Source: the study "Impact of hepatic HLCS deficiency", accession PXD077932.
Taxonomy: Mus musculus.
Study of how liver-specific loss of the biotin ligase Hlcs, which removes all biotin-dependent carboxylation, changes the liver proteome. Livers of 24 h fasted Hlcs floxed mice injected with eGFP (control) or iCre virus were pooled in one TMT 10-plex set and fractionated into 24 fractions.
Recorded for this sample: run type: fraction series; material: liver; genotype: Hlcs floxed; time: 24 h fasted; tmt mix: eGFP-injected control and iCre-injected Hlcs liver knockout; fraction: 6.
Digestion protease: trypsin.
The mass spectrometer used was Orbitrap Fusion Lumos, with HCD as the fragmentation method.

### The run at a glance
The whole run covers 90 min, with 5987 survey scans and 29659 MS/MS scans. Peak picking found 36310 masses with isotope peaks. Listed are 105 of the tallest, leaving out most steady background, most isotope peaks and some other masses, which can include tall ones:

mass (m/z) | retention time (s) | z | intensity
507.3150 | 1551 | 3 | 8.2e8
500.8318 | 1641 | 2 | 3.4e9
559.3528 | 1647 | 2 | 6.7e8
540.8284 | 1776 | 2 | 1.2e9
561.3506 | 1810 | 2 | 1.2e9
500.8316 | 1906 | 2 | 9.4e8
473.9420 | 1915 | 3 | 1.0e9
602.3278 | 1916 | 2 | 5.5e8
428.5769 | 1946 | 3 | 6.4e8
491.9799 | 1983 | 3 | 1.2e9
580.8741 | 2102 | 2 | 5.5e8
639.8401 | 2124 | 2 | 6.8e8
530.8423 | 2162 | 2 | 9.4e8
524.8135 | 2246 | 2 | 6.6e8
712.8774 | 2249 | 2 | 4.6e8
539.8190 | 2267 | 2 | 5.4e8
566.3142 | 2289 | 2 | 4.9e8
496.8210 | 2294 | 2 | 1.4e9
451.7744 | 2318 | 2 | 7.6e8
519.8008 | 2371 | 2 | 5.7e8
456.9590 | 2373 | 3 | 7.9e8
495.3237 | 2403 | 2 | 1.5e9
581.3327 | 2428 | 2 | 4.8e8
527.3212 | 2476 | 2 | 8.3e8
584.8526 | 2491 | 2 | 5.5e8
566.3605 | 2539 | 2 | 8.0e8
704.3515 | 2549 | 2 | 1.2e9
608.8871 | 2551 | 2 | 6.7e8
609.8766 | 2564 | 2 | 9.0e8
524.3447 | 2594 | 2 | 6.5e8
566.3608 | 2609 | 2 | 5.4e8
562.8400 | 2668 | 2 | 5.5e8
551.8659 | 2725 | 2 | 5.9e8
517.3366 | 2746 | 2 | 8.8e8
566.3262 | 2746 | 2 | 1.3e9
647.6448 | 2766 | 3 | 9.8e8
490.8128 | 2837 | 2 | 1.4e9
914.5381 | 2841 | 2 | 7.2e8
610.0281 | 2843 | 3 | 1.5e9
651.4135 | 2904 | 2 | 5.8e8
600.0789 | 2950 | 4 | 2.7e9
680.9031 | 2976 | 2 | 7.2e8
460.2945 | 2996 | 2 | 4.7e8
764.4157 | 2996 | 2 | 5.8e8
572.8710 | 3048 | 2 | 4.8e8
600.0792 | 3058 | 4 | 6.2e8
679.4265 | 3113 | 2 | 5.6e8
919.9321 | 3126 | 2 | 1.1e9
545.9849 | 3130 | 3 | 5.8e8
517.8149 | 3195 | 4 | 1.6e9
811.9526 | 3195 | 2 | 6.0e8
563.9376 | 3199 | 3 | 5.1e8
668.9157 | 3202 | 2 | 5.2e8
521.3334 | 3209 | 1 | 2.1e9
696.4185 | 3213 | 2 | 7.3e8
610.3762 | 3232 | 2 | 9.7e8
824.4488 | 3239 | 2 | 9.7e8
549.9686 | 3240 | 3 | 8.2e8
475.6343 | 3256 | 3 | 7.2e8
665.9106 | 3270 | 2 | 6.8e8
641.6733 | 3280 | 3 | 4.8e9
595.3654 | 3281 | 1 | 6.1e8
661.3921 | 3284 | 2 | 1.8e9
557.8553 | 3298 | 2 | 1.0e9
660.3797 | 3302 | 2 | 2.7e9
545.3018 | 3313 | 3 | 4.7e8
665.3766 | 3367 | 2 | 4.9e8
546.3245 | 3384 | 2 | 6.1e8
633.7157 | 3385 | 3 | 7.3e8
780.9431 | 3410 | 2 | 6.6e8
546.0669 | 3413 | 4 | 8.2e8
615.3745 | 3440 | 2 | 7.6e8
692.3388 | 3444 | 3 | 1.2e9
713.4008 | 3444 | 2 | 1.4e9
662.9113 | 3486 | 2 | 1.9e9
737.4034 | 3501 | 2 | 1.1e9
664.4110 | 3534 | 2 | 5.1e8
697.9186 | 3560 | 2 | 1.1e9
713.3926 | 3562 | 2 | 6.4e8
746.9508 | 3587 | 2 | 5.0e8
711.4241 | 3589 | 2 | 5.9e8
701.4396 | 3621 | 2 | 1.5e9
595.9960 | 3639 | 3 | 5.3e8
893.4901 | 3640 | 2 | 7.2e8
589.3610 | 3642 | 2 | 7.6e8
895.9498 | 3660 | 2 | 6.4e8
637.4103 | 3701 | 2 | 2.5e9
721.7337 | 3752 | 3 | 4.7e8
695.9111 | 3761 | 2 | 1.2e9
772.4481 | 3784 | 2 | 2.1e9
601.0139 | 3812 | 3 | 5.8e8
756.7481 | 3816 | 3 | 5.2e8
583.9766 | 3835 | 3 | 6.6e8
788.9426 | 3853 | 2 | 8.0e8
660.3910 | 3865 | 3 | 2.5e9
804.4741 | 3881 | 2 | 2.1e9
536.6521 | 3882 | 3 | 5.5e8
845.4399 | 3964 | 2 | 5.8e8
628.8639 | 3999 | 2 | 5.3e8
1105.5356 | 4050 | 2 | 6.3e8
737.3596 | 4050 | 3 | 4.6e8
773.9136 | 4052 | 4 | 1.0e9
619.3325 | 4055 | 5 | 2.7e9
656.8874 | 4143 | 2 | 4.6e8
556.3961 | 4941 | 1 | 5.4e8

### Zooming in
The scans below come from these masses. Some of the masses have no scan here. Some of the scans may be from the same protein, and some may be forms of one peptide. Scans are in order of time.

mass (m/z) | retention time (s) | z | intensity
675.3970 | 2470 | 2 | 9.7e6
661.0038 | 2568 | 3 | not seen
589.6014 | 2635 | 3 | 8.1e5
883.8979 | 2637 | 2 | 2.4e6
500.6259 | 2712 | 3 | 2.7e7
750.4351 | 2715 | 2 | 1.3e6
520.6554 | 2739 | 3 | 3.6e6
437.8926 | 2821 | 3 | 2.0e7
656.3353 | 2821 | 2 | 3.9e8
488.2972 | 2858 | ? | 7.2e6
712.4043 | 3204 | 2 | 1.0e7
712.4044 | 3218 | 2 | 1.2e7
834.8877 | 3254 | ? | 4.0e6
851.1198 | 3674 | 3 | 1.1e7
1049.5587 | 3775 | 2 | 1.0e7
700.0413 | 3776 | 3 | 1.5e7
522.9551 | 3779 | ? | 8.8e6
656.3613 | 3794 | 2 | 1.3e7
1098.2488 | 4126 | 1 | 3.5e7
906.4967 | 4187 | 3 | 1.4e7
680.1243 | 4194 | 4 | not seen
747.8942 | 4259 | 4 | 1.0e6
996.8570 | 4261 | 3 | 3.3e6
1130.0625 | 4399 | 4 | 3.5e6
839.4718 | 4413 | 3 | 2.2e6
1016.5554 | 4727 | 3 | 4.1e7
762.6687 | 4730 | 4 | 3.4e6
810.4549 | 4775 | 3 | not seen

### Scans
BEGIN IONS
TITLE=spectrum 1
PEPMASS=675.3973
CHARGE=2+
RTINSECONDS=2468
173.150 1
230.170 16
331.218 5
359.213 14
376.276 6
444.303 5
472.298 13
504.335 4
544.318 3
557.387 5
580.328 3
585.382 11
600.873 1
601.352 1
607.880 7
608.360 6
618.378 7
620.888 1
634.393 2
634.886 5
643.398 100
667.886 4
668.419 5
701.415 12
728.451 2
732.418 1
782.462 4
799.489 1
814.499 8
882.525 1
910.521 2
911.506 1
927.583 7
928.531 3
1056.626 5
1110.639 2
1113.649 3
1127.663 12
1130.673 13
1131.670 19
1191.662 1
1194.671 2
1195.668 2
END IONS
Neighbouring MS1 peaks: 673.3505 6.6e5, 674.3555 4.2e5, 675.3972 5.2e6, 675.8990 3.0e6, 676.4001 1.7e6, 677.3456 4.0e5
Peptide: (+229.16)-ELLM(+15.99)NQK(+229.16) 99%
Interpreted peaks:
intact tag: 230.170
a1+: 331.218
b1+: 359.213
y1+: 376.276
a2+: 444.303
b2+: 472.298
y2+: 504.335
a3+: 557.387
b3+: 585.382
y3-NH3+: 601.352
y3+: 618.378
prec-CH4SO++: 643.398
b4-CH4SO+: 668.419
y4-CH4SO+: 701.415
b4+: 732.418
b5-CH4SO+: 782.462
y5-CH4SO+: 814.499
b6-CH4SO+: 910.521
y6-CH4SO+: 927.583

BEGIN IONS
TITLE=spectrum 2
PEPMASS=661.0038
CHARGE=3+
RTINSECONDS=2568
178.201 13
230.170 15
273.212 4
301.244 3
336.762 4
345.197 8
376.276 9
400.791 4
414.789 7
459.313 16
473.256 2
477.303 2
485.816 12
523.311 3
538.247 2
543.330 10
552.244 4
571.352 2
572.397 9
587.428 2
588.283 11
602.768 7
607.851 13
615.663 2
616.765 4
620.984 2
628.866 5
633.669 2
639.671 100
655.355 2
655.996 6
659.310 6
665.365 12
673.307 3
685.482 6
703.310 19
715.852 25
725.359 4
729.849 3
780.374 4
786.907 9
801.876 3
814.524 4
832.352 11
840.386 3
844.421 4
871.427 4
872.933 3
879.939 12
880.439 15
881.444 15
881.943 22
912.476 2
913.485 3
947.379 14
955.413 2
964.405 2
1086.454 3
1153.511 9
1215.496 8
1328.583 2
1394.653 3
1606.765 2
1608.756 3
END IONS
Peptide: (+229.16)-DQDDEDRELIM(+15.99)K(+229.16) 99%
Interpreted peaks:
intact tag: 230.170
b1+: 345.197
y1+: 376.276
y2-CH4SO+: 459.313
b2+: 473.256
y2+: 523.311
b7++: 552.244
y3-CH4SO+: 572.397
b3+: 588.283
b8++: 616.765
prec-CH4SO+++: 639.671
b9++: 673.307
y4-CH4SO+: 685.482
b4+: 703.310
b10++: 729.849
y5-CH4SO+: 814.524
b5+: 832.352
b6+: 947.379
b7-NH3+: 1086.454
b8-NH3+: 1215.496
b9-NH3+: 1328.583

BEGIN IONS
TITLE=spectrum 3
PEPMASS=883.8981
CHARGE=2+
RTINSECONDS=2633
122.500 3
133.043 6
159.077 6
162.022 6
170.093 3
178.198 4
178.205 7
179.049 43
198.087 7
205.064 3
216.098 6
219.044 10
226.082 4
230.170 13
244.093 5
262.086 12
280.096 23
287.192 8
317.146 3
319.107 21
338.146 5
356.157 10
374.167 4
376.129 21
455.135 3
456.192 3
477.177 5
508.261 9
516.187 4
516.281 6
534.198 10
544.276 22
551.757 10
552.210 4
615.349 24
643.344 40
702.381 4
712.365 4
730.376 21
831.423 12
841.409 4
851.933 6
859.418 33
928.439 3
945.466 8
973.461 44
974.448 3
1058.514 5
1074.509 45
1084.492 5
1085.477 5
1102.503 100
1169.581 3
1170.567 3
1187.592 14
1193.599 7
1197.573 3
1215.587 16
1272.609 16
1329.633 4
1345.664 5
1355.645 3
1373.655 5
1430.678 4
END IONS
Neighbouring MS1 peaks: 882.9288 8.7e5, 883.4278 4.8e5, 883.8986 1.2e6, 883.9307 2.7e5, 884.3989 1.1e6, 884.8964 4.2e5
Peptide: (+229.16)-GPC(+57.02)VSENEIGTGGTC(+57.02) 99%
Interpreted peaks:
Imm-C(cam): 133.043
GT internal: 159.077
y1+: 179.049
GTG-H2O internal: 198.087
GTG internal: 216.098
EN-H2O internal: 226.082
intact tag: 230.170
EN internal: 244.093
y2-H2O+: 262.086
y2+: 280.096
b1+: 287.192
TGGT internal: 317.146
y3-H2O+: 319.107
y4-H2O+: 376.129
y5-H2O+: 477.177
a3+: 516.281
y6-H2O+: 534.198
b3+: 544.276
y6+: 552.210
a4+: 615.349
b4+: 643.344
a5+: 702.381
b5-H2O+: 712.365
b5+: 730.376
a6+: 831.423
b6-H2O+: 841.409
b6+: 859.418
a7+: 945.466
b7+: 973.461
a8+: 1074.509
b8-H2O+: 1084.492
b8-NH3+: 1085.477
b8+: 1102.503
a9+: 1187.592
b9-H2O+: 1197.573
b9+: 1215.587
b10+: 1272.609
a11+: 1345.664
b11-H2O+: 1355.645
b11+: 1373.655
b12+: 1430.678

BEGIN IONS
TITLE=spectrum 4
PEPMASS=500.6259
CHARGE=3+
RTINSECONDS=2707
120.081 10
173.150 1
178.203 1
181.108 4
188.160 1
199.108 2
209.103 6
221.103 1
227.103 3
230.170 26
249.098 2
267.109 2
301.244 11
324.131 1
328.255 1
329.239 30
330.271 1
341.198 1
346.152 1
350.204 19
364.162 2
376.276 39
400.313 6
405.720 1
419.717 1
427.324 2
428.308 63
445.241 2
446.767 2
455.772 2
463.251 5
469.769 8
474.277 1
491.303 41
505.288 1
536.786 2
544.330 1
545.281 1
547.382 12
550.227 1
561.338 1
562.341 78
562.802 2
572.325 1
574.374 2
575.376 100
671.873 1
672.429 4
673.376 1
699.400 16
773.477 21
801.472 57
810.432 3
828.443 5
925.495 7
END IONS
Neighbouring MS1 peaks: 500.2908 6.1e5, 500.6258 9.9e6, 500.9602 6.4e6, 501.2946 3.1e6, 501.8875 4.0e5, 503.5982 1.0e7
Peptide: (+229.16)-VVFPEHADK(+229.16) 99%
Interpreted peaks:
Imm-F: 120.081
HA-CO internal: 181.108
PE-CO internal: 199.108
HA internal: 209.103
PE internal: 227.103
intact tag: 230.170
EH-H2O internal: 249.098
EH internal: 267.109
a1+: 301.244
HAD internal: 324.131
b1+: 329.239
y4-H2O++: 341.198
PEH-H2O internal: 346.152
y4++: 350.204
PEH internal: 364.162
y1+: 376.276
a2+: 400.313
y5-H2O++: 405.720
b2+: 428.308
y6++: 463.251
b6++: 469.769
y2-NH3+: 474.277
y2+: 491.303
b7++: 505.288
y7++: 536.786
y3-H2O+: 544.330
a3+: 547.382
PEHAD internal: 550.227
y3+: 562.341
b8++: 562.802
b3+: 575.376
b4+: 672.429
y4+: 699.400
a5+: 773.477
b5+: 801.472
y5-H2O+: 810.432
y5+: 828.443
y6+: 925.495

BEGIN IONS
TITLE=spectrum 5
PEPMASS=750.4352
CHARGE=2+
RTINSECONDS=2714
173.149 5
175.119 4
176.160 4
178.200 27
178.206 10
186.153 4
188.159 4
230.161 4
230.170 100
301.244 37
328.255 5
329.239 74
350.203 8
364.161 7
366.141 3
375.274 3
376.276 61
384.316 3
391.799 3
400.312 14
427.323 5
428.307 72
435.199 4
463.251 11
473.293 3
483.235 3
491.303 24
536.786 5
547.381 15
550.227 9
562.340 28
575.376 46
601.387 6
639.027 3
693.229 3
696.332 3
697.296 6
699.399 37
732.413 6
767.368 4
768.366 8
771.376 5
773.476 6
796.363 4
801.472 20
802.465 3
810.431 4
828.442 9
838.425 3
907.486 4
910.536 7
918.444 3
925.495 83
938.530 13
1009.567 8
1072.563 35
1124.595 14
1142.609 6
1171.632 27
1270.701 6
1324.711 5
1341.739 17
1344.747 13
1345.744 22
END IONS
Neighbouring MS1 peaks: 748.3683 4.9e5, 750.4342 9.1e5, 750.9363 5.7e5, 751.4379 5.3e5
The same neutral mass as scan 4, in a different charge state and at about the same time. Recurring here: scan 4's y2+, y3+, y4+, y4++, y5+, y6+, y6++ and y7++.
Peptide: (+229.16)-VVFPEHADK(+229.16) 99%
Interpreted peaks:
intact tag: 230.170
a1+: 301.244
b1+: 329.239
y4++: 350.203
PEH internal: 364.161
y1+: 376.276
a2+: 400.312
b2+: 428.307
PEHA internal: 435.199
y6++: 463.251
y2-H2O+: 473.293
y2+: 491.303
y7++: 536.786
a3+: 547.381
PEHAD internal: 550.227
y3+: 562.340
b3+: 575.376
y4+: 699.399
a5+: 773.476
b5+: 801.472
y5-H2O+: 810.431
y5+: 828.442
y6-H2O+: 907.486
a6+: 910.536
y6+: 925.495
b6+: 938.530
b7+: 1009.567
y7+: 1072.563
b8+: 1124.595
y8+: 1171.632

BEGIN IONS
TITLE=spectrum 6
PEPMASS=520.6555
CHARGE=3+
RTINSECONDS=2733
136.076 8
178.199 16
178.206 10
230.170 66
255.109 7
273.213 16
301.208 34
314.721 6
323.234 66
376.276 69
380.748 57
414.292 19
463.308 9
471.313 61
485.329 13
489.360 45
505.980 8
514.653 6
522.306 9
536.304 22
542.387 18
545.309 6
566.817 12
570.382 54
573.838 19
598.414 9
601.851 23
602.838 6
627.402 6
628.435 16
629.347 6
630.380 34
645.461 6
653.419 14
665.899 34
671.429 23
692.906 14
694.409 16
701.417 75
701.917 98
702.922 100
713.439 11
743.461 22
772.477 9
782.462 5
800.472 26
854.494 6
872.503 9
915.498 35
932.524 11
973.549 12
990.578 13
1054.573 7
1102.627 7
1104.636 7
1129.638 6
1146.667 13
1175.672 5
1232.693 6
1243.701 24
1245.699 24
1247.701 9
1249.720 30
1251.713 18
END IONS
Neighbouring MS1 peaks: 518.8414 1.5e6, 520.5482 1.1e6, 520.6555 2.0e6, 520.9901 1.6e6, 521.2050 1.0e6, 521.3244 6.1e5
Peptide: (+229.16)-ALGVTEDRLK(+229.16) 99%
Interpreted peaks:
intact tag: 230.170
a1+: 273.213
b1+: 301.208
y3-NH3++: 314.721
y3++: 323.234
y1+: 376.276
y4++: 380.748
b2+: 414.292
b3+: 471.313
y2+: 489.360
prec-H2O+++: 514.653
b8++: 536.304
a4+: 542.387
b4+: 570.382
y8++: 573.838
y3-NH3+: 628.435
y9++: 630.380
y3+: 645.461
b5-H2O+: 653.419
b5+: 671.429
y4-NH3+: 743.461
a6+: 772.477
b6-H2O+: 782.462
b6+: 800.472
y5-NH3+: 872.503
b7+: 915.498
y6-NH3+: 973.549
y6+: 990.578
b8-NH3+: 1054.573
y8-NH3+: 1129.638
y8+: 1146.667

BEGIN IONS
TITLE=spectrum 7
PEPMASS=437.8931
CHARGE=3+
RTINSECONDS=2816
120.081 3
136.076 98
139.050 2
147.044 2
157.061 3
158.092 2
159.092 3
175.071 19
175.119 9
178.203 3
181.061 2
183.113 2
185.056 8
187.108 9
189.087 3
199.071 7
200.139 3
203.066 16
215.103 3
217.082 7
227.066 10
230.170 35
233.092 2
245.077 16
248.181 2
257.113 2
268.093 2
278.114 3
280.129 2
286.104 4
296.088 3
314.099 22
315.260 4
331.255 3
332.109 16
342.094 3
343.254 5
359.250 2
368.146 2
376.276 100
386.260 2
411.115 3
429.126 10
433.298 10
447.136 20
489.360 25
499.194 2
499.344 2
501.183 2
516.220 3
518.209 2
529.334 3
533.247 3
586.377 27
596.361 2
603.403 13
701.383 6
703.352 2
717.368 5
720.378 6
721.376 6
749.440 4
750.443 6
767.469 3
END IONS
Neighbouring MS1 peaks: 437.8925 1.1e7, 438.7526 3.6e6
Peptide: DSEDVYNLK(+229.16) 99%
Interpreted peaks:
Imm-Y: 136.076
a2+: 175.071
b2-H2O+: 185.056
DV-CO internal: 187.108
SE-CO internal: 189.087
SE-H2O internal: 199.071
b2+: 203.066
DV internal: 215.103
SE internal: 217.082
ED-H2O internal: 227.066
intact tag: 230.170
ED internal: 245.077
YN internal: 278.114
b3-H2O+: 314.099
b3+: 332.109
y1-NH3+: 359.250
y1+: 376.276
b4-H2O+: 429.126
b4+: 447.136
y2+: 489.360
y3-NH3+: 586.377
y3+: 603.403
y4-NH3+: 749.440

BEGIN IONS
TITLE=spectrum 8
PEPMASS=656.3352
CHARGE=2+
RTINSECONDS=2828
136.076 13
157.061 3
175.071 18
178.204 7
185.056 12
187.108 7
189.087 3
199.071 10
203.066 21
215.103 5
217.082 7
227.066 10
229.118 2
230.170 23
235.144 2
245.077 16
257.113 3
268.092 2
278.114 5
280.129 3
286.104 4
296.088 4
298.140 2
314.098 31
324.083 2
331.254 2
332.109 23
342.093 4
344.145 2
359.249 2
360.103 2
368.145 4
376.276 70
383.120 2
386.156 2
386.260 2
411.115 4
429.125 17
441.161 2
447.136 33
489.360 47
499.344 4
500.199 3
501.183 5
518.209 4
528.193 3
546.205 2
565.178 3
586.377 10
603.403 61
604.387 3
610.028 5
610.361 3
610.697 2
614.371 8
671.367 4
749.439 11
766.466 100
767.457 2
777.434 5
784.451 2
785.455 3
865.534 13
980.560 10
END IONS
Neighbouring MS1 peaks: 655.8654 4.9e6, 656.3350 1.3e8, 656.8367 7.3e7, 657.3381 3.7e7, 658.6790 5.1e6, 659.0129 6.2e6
Same neutral mass as scan 7, at another charge and at about the same time. Recurring here: that scan's b2+, b3+, b4+, y1+, y2+ and y3+.
Peptide: DSEDVYNLK(+229.16) 99%
Interpreted peaks:
Imm-Y: 136.076
a2+: 175.071
b2-H2O+: 185.056
DV-CO internal: 187.108
SE-CO internal: 189.087
SE-H2O internal: 199.071
b2+: 203.066
DV internal: 215.103
SE internal: 217.082
ED-H2O internal: 227.066
intact tag: 230.170
ED internal: 245.077
YN internal: 278.114
b3-H2O+: 314.098
b3+: 332.109
EDV internal: 344.145
y1-NH3+: 359.249
y1+: 376.276
b4-H2O+: 429.125
b4+: 447.136
y2+: 489.360
a5+: 518.209
b5-H2O+: 528.193
b5+: 546.205
y3-NH3+: 586.377
y3+: 603.403
y4-NH3+: 749.439
y4+: 766.466
y5+: 865.534
y6+: 980.560

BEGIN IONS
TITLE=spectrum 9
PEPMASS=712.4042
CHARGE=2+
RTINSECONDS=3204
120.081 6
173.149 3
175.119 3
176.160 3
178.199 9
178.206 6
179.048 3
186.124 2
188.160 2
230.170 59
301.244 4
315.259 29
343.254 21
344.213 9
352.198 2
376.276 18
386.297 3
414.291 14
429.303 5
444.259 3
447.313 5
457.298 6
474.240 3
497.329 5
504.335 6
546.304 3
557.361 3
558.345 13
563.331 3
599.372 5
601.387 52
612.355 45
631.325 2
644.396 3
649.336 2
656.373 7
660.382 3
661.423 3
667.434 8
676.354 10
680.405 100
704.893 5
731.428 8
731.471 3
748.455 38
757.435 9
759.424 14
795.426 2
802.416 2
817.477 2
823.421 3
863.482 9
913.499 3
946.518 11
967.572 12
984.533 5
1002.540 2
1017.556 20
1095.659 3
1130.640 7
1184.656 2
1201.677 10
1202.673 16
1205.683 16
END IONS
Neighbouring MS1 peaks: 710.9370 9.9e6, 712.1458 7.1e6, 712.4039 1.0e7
Peptide: (+229.16)-IAM(+15.99)DFPGAK(+229.16) 99%
Interpreted peaks:
Imm-F: 120.081
intact tag: 230.170
a1+: 315.259
b1+: 343.254
y1+: 376.276
a2+: 386.297
b2+: 414.291
y2-H2O+: 429.303
y2+: 447.313
b3-CH4SO+: 497.329
y3+: 504.335
y4+: 601.387
b4-CH4SO+: 612.355
b4+: 676.354
prec-CH4SO++: 680.405
y5-NH3+: 731.428
y5+: 748.455
b5-CH4SO+: 759.424
a5+: 795.426
b5+: 823.421
y6+: 863.482
b7-CH4SO+: 913.499
y7-CH4SO+: 946.518
b8-CH4SO+: 984.533
y8-CH4SO+: 1017.556

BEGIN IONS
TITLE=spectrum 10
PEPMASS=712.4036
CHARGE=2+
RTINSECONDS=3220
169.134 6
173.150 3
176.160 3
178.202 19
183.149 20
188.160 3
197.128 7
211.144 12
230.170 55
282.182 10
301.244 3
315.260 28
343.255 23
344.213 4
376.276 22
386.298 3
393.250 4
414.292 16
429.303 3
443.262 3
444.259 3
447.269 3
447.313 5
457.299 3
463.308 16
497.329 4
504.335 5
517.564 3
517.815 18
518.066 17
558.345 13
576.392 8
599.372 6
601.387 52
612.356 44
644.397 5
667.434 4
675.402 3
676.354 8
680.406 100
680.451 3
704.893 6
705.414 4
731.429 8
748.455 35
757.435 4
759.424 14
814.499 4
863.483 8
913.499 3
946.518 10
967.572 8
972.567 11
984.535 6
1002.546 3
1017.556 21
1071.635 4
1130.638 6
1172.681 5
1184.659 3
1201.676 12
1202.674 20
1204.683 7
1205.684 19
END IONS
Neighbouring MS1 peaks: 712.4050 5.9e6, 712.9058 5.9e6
The same precursor as scan 9 and at about the same time. The peaks in common include scan 9's b2+, b4+, y1+, y2+, y3+, y4+, y5+ and y6+.
Peptide: (+229.16)-IAM(+15.99)DFPGAK(+229.16) 99%
Interpreted peaks:
intact tag: 230.170
a1+: 315.260
b1+: 343.255
y1+: 376.276
a2+: 386.298
b2+: 414.292
y2-H2O+: 429.303
y2+: 447.313
b3-CH4SO+: 497.329
y3+: 504.335
y4+: 601.387
b4-CH4SO+: 612.356
b4+: 676.354
prec-CH4SO++: 680.406
y5-NH3+: 731.429
y5+: 748.455
b5-CH4SO+: 759.424
y6+: 863.483
b7-CH4SO+: 913.499
y7-CH4SO+: 946.518
b8-CH4SO+: 984.535
y8-CH4SO+: 1017.556

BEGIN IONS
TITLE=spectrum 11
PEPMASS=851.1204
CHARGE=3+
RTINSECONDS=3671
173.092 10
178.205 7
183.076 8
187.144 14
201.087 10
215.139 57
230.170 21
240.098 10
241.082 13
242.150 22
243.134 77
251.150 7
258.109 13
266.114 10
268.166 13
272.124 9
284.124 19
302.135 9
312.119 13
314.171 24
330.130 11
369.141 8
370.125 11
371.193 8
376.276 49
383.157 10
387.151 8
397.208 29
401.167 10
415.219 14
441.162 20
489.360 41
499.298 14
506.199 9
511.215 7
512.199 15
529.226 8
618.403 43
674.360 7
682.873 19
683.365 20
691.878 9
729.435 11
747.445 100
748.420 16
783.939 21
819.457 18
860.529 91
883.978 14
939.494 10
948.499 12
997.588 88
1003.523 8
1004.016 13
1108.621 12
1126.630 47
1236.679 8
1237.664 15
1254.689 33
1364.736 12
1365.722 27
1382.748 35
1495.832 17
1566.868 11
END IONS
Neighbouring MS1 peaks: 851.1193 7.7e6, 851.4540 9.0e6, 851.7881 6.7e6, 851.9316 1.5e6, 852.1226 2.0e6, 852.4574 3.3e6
Peptide: LEATLQEEAAIQQEHLEELK(+229.16) 99%
Interpreted peaks:
AT internal: 173.092
EA-H2O internal: 183.076
EA internal: 201.087
a2+: 215.139
intact tag: 230.170
QE-H2O internal: 240.098
LQ internal: 242.150
b2+: 243.134
HL internal: 251.150
QE internal: 258.109
EAA internal: 272.124
EAT-H2O internal: 284.124
EAT internal: 302.135
EEA-H2O internal: 312.119
b3+: 314.171
EEA internal: 330.130
QEE-H2O internal: 369.141
LQE internal: 371.193
y1+: 376.276
QEE internal: 387.151
b4-H2O+: 397.208
EEAA internal: 401.167
b4+: 415.219
y2+: 489.360
y6++: 499.298
y3+: 618.403
y9-H2O++: 682.873
y9-NH3++: 683.365
y9++: 691.878
y4-H2O+: 729.435
y4+: 747.445
y10++: 748.420
y11++: 783.939
y12++: 819.457
y5+: 860.529
y13++: 883.978
y14-H2O++: 939.494
y14++: 948.499
y6+: 997.588
y15-H2O++: 1003.523
y15-NH3++: 1004.016
y7-H2O+: 1108.621
y7+: 1126.630
y8-H2O+: 1236.679
y8-NH3+: 1237.664
y8+: 1254.689
y9-H2O+: 1364.736
y9-NH3+: 1365.722
y9+: 1382.748
y10+: 1495.832
y11+: 1566.868

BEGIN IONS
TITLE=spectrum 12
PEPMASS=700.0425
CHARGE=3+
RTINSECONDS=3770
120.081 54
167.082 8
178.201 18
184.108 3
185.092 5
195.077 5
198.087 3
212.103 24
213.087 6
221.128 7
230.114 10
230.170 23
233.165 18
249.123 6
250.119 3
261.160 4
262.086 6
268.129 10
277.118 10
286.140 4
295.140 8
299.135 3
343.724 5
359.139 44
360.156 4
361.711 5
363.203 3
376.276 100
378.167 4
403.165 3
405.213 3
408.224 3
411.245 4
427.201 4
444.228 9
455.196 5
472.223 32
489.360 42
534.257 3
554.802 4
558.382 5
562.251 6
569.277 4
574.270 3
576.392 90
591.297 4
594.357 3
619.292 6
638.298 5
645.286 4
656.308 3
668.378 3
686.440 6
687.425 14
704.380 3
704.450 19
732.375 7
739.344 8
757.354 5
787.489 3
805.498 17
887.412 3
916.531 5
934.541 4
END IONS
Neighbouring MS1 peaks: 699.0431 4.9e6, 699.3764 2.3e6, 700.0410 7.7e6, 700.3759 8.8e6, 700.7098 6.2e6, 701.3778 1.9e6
Peptide: LFPNM(+15.99)LPSTFETQSIK(+229.16) 95%
Interpreted peaks:
Imm-F: 120.081
PS-H2O internal: 167.082
PN-CO internal: 184.108
PS internal: 185.092
PN internal: 212.103
TF-CO internal: 221.128
TQ internal: 230.114
intact tag: 230.170
a2+: 233.165
TF internal: 249.123
b2+: 261.160
NM(+15.99) internal: 262.086
PST-H2O internal: 268.129
FE internal: 277.118
PST internal: 286.140
y4-H2O++: 343.724
PNM(+15.99) internal: 359.139
TFE-H2O internal: 360.156
y1+: 376.276
TFE internal: 378.167
PNM(+15.99)L internal: 472.223
y2+: 489.360
y3-H2O+: 558.382
PSTFE internal: 562.251
PNM(+15.99)LP internal: 569.277
y3+: 576.392
a5+: 591.297
b5+: 619.292
PNM(+15.99)LPS internal: 656.308
b6-CH4SO+: 668.378
y4-H2O+: 686.440
y4-NH3+: 687.425
a6+: 704.380
y4+: 704.450
b6+: 732.375
y5-H2O+: 787.489
y5+: 805.498
y6-H2O+: 916.531
y6+: 934.541

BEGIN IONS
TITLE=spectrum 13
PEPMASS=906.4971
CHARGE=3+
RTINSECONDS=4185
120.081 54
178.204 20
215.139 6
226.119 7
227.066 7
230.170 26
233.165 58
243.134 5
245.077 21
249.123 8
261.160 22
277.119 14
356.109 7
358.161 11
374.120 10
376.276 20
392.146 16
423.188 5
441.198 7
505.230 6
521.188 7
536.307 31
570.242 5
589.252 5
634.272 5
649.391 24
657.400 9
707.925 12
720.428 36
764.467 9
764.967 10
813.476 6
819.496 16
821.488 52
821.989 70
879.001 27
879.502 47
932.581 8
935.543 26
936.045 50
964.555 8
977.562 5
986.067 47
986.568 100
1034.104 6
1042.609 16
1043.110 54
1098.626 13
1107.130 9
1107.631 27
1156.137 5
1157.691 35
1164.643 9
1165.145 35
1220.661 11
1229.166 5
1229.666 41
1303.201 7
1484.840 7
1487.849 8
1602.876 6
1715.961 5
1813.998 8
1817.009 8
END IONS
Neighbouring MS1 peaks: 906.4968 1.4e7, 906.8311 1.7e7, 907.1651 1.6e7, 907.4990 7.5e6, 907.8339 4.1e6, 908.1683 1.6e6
Peptide: LFEDELTLDNLTRPQLVALC(+57.02)K(+229.16) 99%
Interpreted peaks:
Imm-F: 120.081
LT internal: 215.139
PQ internal: 226.119
ED-H2O internal: 227.066
intact tag: 230.170
a2+: 233.165
EL internal: 243.134
ED internal: 245.077
FE-CO internal: 249.123
b2+: 261.160
FE internal: 277.119
EDE-H2O internal: 356.109
DEL internal: 358.161
EDE internal: 374.120
y1+: 376.276
FED internal: 392.146
b4+: 505.230
FEDE internal: 521.188
y2+: 536.307
b5+: 634.272
y3+: 649.391
y9++: 657.400
y10++: 707.925
y4+: 720.428
y11++: 764.467
y11++ isotope: 764.967
y5+: 819.496
y12++: 821.488
y12++ isotope: 821.989
y13++: 879.001
y13++ isotope: 879.502
y6+: 932.581
y14++: 935.543
y14++ isotope: 936.045
y15-NH3++: 977.562
y15++: 986.067
y15++ isotope: 986.568
y16-NH3++: 1034.104
y16++: 1042.609
y17-NH3++: 1098.626
y17++: 1107.130
y18-NH3++: 1156.137
y8+: 1157.691
y18++: 1164.643
y19-NH3++: 1220.661
y19++: 1229.166

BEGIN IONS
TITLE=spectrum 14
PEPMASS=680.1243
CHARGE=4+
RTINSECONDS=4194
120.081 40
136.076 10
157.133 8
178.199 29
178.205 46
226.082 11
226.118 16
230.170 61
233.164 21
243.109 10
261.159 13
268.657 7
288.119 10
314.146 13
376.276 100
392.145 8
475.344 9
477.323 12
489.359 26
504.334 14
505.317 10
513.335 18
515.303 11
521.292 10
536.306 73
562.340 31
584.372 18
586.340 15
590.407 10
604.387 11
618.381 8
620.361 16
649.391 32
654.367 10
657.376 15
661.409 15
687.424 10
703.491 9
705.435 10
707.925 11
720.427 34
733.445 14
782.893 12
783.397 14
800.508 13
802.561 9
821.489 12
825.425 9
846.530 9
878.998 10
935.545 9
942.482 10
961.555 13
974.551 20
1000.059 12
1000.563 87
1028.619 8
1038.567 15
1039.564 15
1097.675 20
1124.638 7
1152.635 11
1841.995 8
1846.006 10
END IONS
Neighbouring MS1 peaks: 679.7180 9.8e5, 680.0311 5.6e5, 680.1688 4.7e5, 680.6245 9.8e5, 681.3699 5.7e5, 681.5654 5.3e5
Same neutral mass as scan 13, at another charge and at about the same time. Recurring here: scan 13's y1+, y2+, y3+, y4+, y10++, y12++, y13++ and y14++.
Peptide: LFEDELTLDNLTRPQLVALC(+57.02)K(+229.16) 90%
Interpreted peaks:
Imm-F: 120.081
intact tag: 230.170
a2+: 233.164
b2+: 261.159
y2++: 268.657
y1+: 376.276
FED internal: 392.145
y2+: 536.306
y13+++: 586.340
y3+: 649.391
y10++: 707.925
y4+: 720.427
y12++: 821.489
y13++: 878.998
y14++: 935.545

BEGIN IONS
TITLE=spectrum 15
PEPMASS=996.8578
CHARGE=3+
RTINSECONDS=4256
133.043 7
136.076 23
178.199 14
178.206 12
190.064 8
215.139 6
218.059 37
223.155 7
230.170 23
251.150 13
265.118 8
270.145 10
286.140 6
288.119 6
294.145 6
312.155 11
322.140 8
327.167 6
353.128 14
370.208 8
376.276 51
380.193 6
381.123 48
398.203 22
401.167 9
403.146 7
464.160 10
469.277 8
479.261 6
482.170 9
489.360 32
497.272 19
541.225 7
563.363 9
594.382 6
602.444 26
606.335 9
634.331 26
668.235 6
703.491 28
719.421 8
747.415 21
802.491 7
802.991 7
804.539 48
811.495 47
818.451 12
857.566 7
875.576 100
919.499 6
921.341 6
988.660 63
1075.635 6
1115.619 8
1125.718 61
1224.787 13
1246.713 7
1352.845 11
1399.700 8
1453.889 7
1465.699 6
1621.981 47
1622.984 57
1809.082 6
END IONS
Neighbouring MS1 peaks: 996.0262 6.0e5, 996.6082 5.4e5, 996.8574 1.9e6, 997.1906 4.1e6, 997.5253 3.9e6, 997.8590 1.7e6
Peptide: C(+57.02)GYTGEDGVEISVPATGAVHLATTLLK(+229.16) 99%
Interpreted peaks:
a1+: 133.043
Imm-Y: 136.076
a2+: 190.064
TL internal: 215.139
b2+: 218.059
HL-CO internal: 223.155
intact tag: 230.170
HL internal: 251.150
YT internal: 265.118
PAT internal: 270.145
GVE internal: 286.140
TGE internal: 288.119
GYT internal: 322.140
PATG internal: 327.167
a3+: 353.128
y1+: 376.276
b3+: 381.123
PATGA internal: 398.203
EDGV internal: 401.167
TGED internal: 403.146
b4-H2O+: 464.160
b4+: 482.170
y2+: 489.360
PATGAV internal: 497.272
y8++: 563.363
y3+: 602.444
b6+: 668.235
y4+: 703.491
y14-H2O++: 802.491
y14-H2O++ isotope: 802.991
y5+: 804.539
y14++: 811.495
y6-H2O+: 857.566
y6+: 875.576
b9-H2O+: 921.341
y7+: 988.660
y8+: 1125.718
y9+: 1224.787
y11+: 1352.845
y12+: 1453.889
y14+: 1621.981
y14+ isotope: 1622.984

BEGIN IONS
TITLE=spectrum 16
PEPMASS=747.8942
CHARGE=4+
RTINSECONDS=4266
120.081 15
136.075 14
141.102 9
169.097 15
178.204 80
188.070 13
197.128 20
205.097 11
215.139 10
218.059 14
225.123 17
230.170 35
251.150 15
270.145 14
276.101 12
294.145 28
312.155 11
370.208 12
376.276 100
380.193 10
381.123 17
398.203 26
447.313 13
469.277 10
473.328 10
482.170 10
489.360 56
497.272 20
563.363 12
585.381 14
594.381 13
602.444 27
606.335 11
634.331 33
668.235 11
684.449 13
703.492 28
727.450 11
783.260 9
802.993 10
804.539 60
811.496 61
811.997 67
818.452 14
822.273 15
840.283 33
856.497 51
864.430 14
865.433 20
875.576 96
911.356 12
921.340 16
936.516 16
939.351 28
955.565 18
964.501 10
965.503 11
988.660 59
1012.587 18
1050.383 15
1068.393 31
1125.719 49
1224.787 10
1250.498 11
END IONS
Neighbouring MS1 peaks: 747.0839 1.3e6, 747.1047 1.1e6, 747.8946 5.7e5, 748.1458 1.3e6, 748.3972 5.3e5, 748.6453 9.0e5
The same neutral mass as scan 15, at another charge and at about the same time. Recurring here: scan 15's y4+, y5+, y6+, y7+, y8+, y8++, y9+ and y14++.
Peptide: C(+57.02)GYTGEDGVEISVPATGAVHLATTLLK(+229.16) 99%
Interpreted peaks:
Imm-Y: 136.075
PA-CO internal: 141.102
PA internal: 169.097
VP internal: 197.128
TL internal: 215.139
b2+: 218.059
intact tag: 230.170
HL internal: 251.150
PAT internal: 270.145
y1+: 376.276
b3+: 381.123
PATGA internal: 398.203
b4+: 482.170
y2+: 489.360
PATGAV internal: 497.272
y8++: 563.363
y3+: 602.444
b6+: 668.235
y4+: 703.492
y12++: 727.450
b7+: 783.260
y5+: 804.539
y14++: 811.496
y14++ isotope: 811.997
b8-H2O+: 822.273
b8+: 840.283
y6+: 875.576
a9+: 911.356
b9-H2O+: 921.340
b9+: 939.351
y7+: 988.660
b10-H2O+: 1050.383
b10+: 1068.393
y8+: 1125.719
y9+: 1224.787
b12-H2O+: 1250.498

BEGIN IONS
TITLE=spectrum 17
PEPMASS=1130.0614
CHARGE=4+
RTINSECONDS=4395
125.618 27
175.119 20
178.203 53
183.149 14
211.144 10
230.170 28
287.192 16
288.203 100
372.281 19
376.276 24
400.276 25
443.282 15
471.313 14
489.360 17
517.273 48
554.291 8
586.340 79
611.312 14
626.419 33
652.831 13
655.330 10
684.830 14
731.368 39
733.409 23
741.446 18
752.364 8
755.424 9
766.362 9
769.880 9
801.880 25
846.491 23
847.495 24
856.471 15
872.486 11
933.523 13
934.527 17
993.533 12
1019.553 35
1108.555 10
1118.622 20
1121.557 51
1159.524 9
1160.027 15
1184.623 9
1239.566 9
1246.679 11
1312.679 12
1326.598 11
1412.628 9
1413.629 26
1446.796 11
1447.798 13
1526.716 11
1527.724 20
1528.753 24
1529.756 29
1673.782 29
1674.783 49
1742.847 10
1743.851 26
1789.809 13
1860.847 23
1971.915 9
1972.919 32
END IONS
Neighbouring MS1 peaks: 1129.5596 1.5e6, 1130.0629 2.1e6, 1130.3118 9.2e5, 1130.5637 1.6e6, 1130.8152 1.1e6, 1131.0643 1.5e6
Peptide: (+229.16)-VNPSQTHNNM(+15.99)YAWGQESGAPILTDDVSLQVFMDHLK(+229.16) 99%
Interpreted peaks:
intact tag: 230.170
y1+: 376.276
b2+: 443.282
y2+: 489.360
b8++: 554.291
b9++: 611.312
y3+: 626.419
PILTDD internal: 655.330
b10++: 684.830
y4+: 741.446
b5+: 755.424
b11++: 766.362
b12++: 801.880
b6+: 856.471
y5+: 872.486
b7+: 993.533
y6+: 1019.553
y7+: 1118.622
b19++: 1159.524
b19++ isotope: 1160.027
y8+: 1246.679
y10+: 1446.796
y10+ isotope: 1447.798

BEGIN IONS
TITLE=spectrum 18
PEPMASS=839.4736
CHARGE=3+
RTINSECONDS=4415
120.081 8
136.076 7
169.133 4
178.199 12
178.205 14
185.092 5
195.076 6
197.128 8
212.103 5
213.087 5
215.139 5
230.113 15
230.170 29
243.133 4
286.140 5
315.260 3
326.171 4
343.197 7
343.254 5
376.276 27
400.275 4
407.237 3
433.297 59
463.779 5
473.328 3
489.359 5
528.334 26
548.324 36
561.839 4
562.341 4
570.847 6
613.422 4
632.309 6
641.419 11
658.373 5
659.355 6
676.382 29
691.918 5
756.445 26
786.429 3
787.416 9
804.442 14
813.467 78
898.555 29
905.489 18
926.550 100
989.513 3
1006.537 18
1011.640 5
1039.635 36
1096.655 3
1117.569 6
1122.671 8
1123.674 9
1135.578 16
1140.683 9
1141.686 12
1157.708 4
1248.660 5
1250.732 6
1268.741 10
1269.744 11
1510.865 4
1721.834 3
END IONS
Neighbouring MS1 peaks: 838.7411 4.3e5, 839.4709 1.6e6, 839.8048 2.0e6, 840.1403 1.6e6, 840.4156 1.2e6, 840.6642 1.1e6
Peptide: (+229.16)-IGQIDGLITQLETTQQDGK(+229.16) 99%
Interpreted peaks:
IT-H2O internal: 197.128
TQ-H2O internal: 212.103
IT internal: 215.139
TQ internal: 230.113
intact tag: 230.170
LE internal: 243.133
IDG internal: 286.140
a1+: 315.260
ITQ internal: 343.197
b1+: 343.254
y1+: 376.276
b2+: 400.275
y2+: 433.297
b3+: 528.334
y3+: 548.324
a4+: 613.422
b4+: 641.419
y4-H2O+: 658.373
y4-NH3+: 659.355
y4+: 676.382
b5+: 756.445
y5-H2O+: 786.429
y5-NH3+: 787.416
y5+: 804.442
b6+: 813.467
a7+: 898.555
y6+: 905.489
b7+: 926.550
y7-NH3+: 989.513
y7+: 1006.537
a8+: 1011.640
b8+: 1039.635
y8-H2O+: 1117.569
b9-H2O+: 1122.671
b9-H2O+ isotope: 1123.674
y8+: 1135.578
b9+: 1140.683
b9+ isotope: 1141.686
y9+: 1248.660
b10-H2O+: 1250.732
b10+: 1268.741
b10+ isotope: 1269.744
b12+: 1510.865

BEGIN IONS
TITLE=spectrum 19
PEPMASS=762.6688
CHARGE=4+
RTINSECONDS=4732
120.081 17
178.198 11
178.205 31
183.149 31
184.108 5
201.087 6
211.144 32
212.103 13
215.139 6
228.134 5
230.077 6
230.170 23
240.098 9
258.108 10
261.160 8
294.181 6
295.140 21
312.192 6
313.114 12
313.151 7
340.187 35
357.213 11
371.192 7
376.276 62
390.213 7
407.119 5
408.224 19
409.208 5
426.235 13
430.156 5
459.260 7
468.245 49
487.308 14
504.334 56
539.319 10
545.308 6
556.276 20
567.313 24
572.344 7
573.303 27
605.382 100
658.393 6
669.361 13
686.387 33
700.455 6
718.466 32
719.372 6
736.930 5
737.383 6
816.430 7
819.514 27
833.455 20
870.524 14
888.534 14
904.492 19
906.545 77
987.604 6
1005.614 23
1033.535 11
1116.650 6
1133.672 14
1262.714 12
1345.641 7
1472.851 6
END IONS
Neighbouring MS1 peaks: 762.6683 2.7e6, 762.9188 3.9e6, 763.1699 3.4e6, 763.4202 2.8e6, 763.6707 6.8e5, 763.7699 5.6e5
Peptide: NPTLFIFAENDTVIPLEQVSTLTQK(+229.16) 99%
Interpreted peaks:
Imm-F: 120.081
IP-CO internal: 183.149
a2+: 184.108
AE internal: 201.087
IP internal: 211.144
b2+: 212.103
TL internal: 215.139
QV internal: 228.134
ND internal: 230.077
intact tag: 230.170
EQ-H2O internal: 240.098
EQ internal: 258.108
LF internal: 261.160
PTL-H2O internal: 294.181
b3-H2O+: 295.140
PTL internal: 312.192
b3+: 313.151
PLE internal: 340.187
LEQ internal: 371.192
y1+: 376.276
b4-H2O+: 408.224
b4-NH3+: 409.208
b4+: 426.235
AEND internal: 430.156
PTLF internal: 459.260
PLEQ internal: 468.245
y2-NH3+: 487.308
y2+: 504.334
a5+: 545.308
b5-NH3+: 556.276
PLEQV internal: 567.313
PTLFI internal: 572.344
b5+: 573.303
y3+: 605.382
a6+: 658.393
b6-NH3+: 669.361
b6+: 686.387
y4-H2O+: 700.455
y4+: 718.466
y11++: 736.930
b7-NH3+: 816.430
y5+: 819.514
b7+: 833.455
y6-H2O+: 888.534
b8+: 904.492
y6+: 906.545
y7-H2O+: 987.604
y7+: 1005.614
b9+: 1033.535
y8-NH3+: 1116.650
y8+: 1133.672
y9+: 1262.714
b12-H2O+: 1345.641
y11+: 1472.851

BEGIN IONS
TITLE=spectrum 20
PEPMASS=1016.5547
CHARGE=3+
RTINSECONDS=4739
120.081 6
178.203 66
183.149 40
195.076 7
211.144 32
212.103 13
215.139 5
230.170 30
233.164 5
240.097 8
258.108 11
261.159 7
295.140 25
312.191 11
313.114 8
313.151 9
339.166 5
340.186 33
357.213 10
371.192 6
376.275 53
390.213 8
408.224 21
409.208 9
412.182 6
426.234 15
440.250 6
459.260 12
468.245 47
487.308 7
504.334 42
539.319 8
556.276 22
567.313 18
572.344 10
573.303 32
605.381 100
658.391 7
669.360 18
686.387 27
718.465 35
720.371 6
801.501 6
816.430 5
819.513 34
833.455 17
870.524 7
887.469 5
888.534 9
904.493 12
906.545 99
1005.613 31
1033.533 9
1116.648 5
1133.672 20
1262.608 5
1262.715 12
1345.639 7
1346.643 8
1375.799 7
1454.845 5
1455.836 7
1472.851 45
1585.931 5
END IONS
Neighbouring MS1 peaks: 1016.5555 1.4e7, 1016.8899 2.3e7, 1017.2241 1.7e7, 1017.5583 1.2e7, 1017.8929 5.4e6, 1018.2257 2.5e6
Same neutral mass as scan 19, at another charge and at about the same time. The peaks in common include that scan's y3+, y4+, y5+, y6+, y7+, y8+, y9+ and y11+.
Peptide: NPTLFIFAENDTVIPLEQVSTLTQK(+229.16) 99%
Interpreted peaks:
Imm-F: 120.081
IP-CO internal: 183.149
b2-NH3+: 195.076
IP internal: 211.144
b2+: 212.103
TL internal: 215.139
intact tag: 230.170
LF-CO internal: 233.164
EQ-H2O internal: 240.097
EQ internal: 258.108
LF internal: 261.159
b3-H2O+: 295.140
PTL internal: 312.191
b3+: 313.151
PLE internal: 340.186
LEQ internal: 371.192
y1+: 376.275
b4-H2O+: 408.224
b4-NH3+: 409.208
b4+: 426.234
PTLF internal: 459.260
PLEQ internal: 468.245
y2-NH3+: 487.308
y2+: 504.334
b5-NH3+: 556.276
PLEQV internal: 567.313
PTLFI internal: 572.344
b5+: 573.303
y3+: 605.381
a6+: 658.391
b6-NH3+: 669.360
b6+: 686.387
y4+: 718.465
y5-H2O+: 801.501
b7-NH3+: 816.430
y5+: 819.513
b7+: 833.455
b8-NH3+: 887.469
y6-H2O+: 888.534
b8+: 904.493
y6+: 906.545
y7+: 1005.613
b9+: 1033.533
y8-NH3+: 1116.648
y8+: 1133.672
b11+: 1262.608
y9+: 1262.715
b12-H2O+: 1345.639
b12-H2O+ isotope: 1346.643
y10+: 1375.799
y11-H2O+: 1454.845
y11-NH3+: 1455.836
y11+: 1472.851
y12+: 1585.931

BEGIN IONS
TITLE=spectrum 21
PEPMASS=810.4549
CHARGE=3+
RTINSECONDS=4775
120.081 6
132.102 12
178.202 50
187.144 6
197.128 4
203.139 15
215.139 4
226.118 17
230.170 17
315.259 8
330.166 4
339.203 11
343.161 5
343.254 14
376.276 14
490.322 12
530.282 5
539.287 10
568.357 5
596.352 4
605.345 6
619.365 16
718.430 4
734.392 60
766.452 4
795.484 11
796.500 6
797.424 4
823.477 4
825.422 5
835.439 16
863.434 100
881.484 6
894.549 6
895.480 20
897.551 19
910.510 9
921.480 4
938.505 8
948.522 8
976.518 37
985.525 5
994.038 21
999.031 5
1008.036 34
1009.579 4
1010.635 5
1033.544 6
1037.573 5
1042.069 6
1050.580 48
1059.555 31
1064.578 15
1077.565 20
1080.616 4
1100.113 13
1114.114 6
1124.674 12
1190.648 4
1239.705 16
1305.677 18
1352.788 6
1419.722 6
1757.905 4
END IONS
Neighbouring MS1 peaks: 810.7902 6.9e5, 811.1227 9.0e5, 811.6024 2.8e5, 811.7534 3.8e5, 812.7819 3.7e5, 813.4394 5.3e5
Peptide: (+229.16)-LFEDELTLDNLTRPQLVAL 99%
Interpreted peaks:
Imm-F: 120.081
y1+: 132.102
LT-CO internal: 187.144
LT-H2O internal: 197.128
y2+: 203.139
LT internal: 215.139
PQ internal: 226.118
intact tag: 230.170
a1+: 315.259
TLD internal: 330.166
PQL internal: 339.203
LDN internal: 343.161
b1+: 343.254
b2+: 490.322
b3+: 619.365
b4+: 734.392
y7+: 796.500
a5+: 835.439
b5+: 863.434
b13++: 895.480
y8+: 897.551
a6+: 948.522
b6+: 976.518
b15-H2O++: 999.031
b15++: 1008.036
y9+: 1010.635
b7-H2O+: 1059.555
b16++: 1064.578
b7+: 1077.565
b17++: 1114.114
y10+: 1124.674
b8+: 1190.648
y11+: 1239.705
b9+: 1305.677
y12+: 1352.788
b10+: 1419.722

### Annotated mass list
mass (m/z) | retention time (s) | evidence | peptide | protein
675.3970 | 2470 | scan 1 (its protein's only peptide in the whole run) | (+229.16)-ELLM(+15.99)NQK(+229.16) | Fam107b (rests on one peptide)
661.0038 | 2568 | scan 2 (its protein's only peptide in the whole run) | (+229.16)-DQDDEDRELIM(+15.99)K(+229.16) | Nemf (rests on one peptide)
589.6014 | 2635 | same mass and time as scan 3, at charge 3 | (+229.16)-GPC(+57.02)VSENEIGTGGTC(+57.02) | Sec23a
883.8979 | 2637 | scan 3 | (+229.16)-GPC(+57.02)VSENEIGTGGTC(+57.02) | Sec23a
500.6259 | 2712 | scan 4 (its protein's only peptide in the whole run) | (+229.16)-VVFPEHADK(+229.16) | Fggy (rests on one peptide)
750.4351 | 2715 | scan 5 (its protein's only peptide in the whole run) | (+229.16)-VVFPEHADK(+229.16) | Fggy (rests on one peptide)
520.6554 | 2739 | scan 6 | (+229.16)-ALGVTEDRLK(+229.16) | Letm1
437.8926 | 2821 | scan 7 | DSEDVYNLK(+229.16) | Cmbl
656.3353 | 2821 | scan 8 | DSEDVYNLK(+229.16) | Cmbl
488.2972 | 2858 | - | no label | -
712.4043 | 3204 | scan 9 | (+229.16)-IAM(+15.99)DFPGAK(+229.16) | Amt
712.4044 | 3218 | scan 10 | (+229.16)-IAM(+15.99)DFPGAK(+229.16) | Amt
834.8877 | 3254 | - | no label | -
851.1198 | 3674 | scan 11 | LEATLQEEAAIQQEHLEELK(+229.16) | Letm1
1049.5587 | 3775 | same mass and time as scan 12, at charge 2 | LFPNM(+15.99)LPSTFETQSIK(+229.16) | Letm1
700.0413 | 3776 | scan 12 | LFPNM(+15.99)LPSTFETQSIK(+229.16) | Letm1
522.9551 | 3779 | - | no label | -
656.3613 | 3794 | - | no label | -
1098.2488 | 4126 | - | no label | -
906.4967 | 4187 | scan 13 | LFEDELTLDNLTRPQLVALC(+57.02)K(+229.16) | Letm1
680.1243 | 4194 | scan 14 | LFEDELTLDNLTRPQLVALC(+57.02)K(+229.16) | Letm1
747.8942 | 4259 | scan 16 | C(+57.02)GYTGEDGVEISVPATGAVHLATTLLK(+229.16) | Amt
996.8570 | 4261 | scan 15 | C(+57.02)GYTGEDGVEISVPATGAVHLATTLLK(+229.16) | Amt
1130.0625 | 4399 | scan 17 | (+229.16)-VNPSQTHNNM(+15.99)YAWGQESGAPILTDDVSLQVFMDHLK(+229.16) | Sec23a
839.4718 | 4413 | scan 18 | (+229.16)-IGQIDGLITQLETTQQDGK(+229.16) | Letm1
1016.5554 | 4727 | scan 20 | NPTLFIFAENDTVIPLEQVSTLTQK(+229.16) | Cmbl
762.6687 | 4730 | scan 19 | NPTLFIFAENDTVIPLEQVSTLTQK(+229.16) | Cmbl
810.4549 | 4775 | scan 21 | (+229.16)-LFEDELTLDNLTRPQLVAL | Letm1

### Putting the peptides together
- Scans 3 and 17: 2 peptides of Protein transport protein Sec23A (Sec23a, Q01405). These scans cover residues 430-444 and 722-757 of its 765 residues.
- Scans 6, 11, 12, 13, 14, 18 and 21: 6 peptides of Mitochondrial proton/calcium exchanger protein (Letm1, Q9Z2I0). These scans cover residues 230-245, 310-330, 385-394, 465-484 and 615-633 of its 738 residues.
- Scans 7, 8, 19 and 20: 2 peptides of Carboxymethylenebutenolidase homolog (Cmbl, Q8R1G2). These scans cover residues 160-193 of its 245 residues.
- Scans 9, 10, 15 and 16: 2 peptides of Aminomethyltransferase, mitochondrial (Amt, Q8CFA2). These scans cover residues 223-249 and 298-306 of its 403 residues.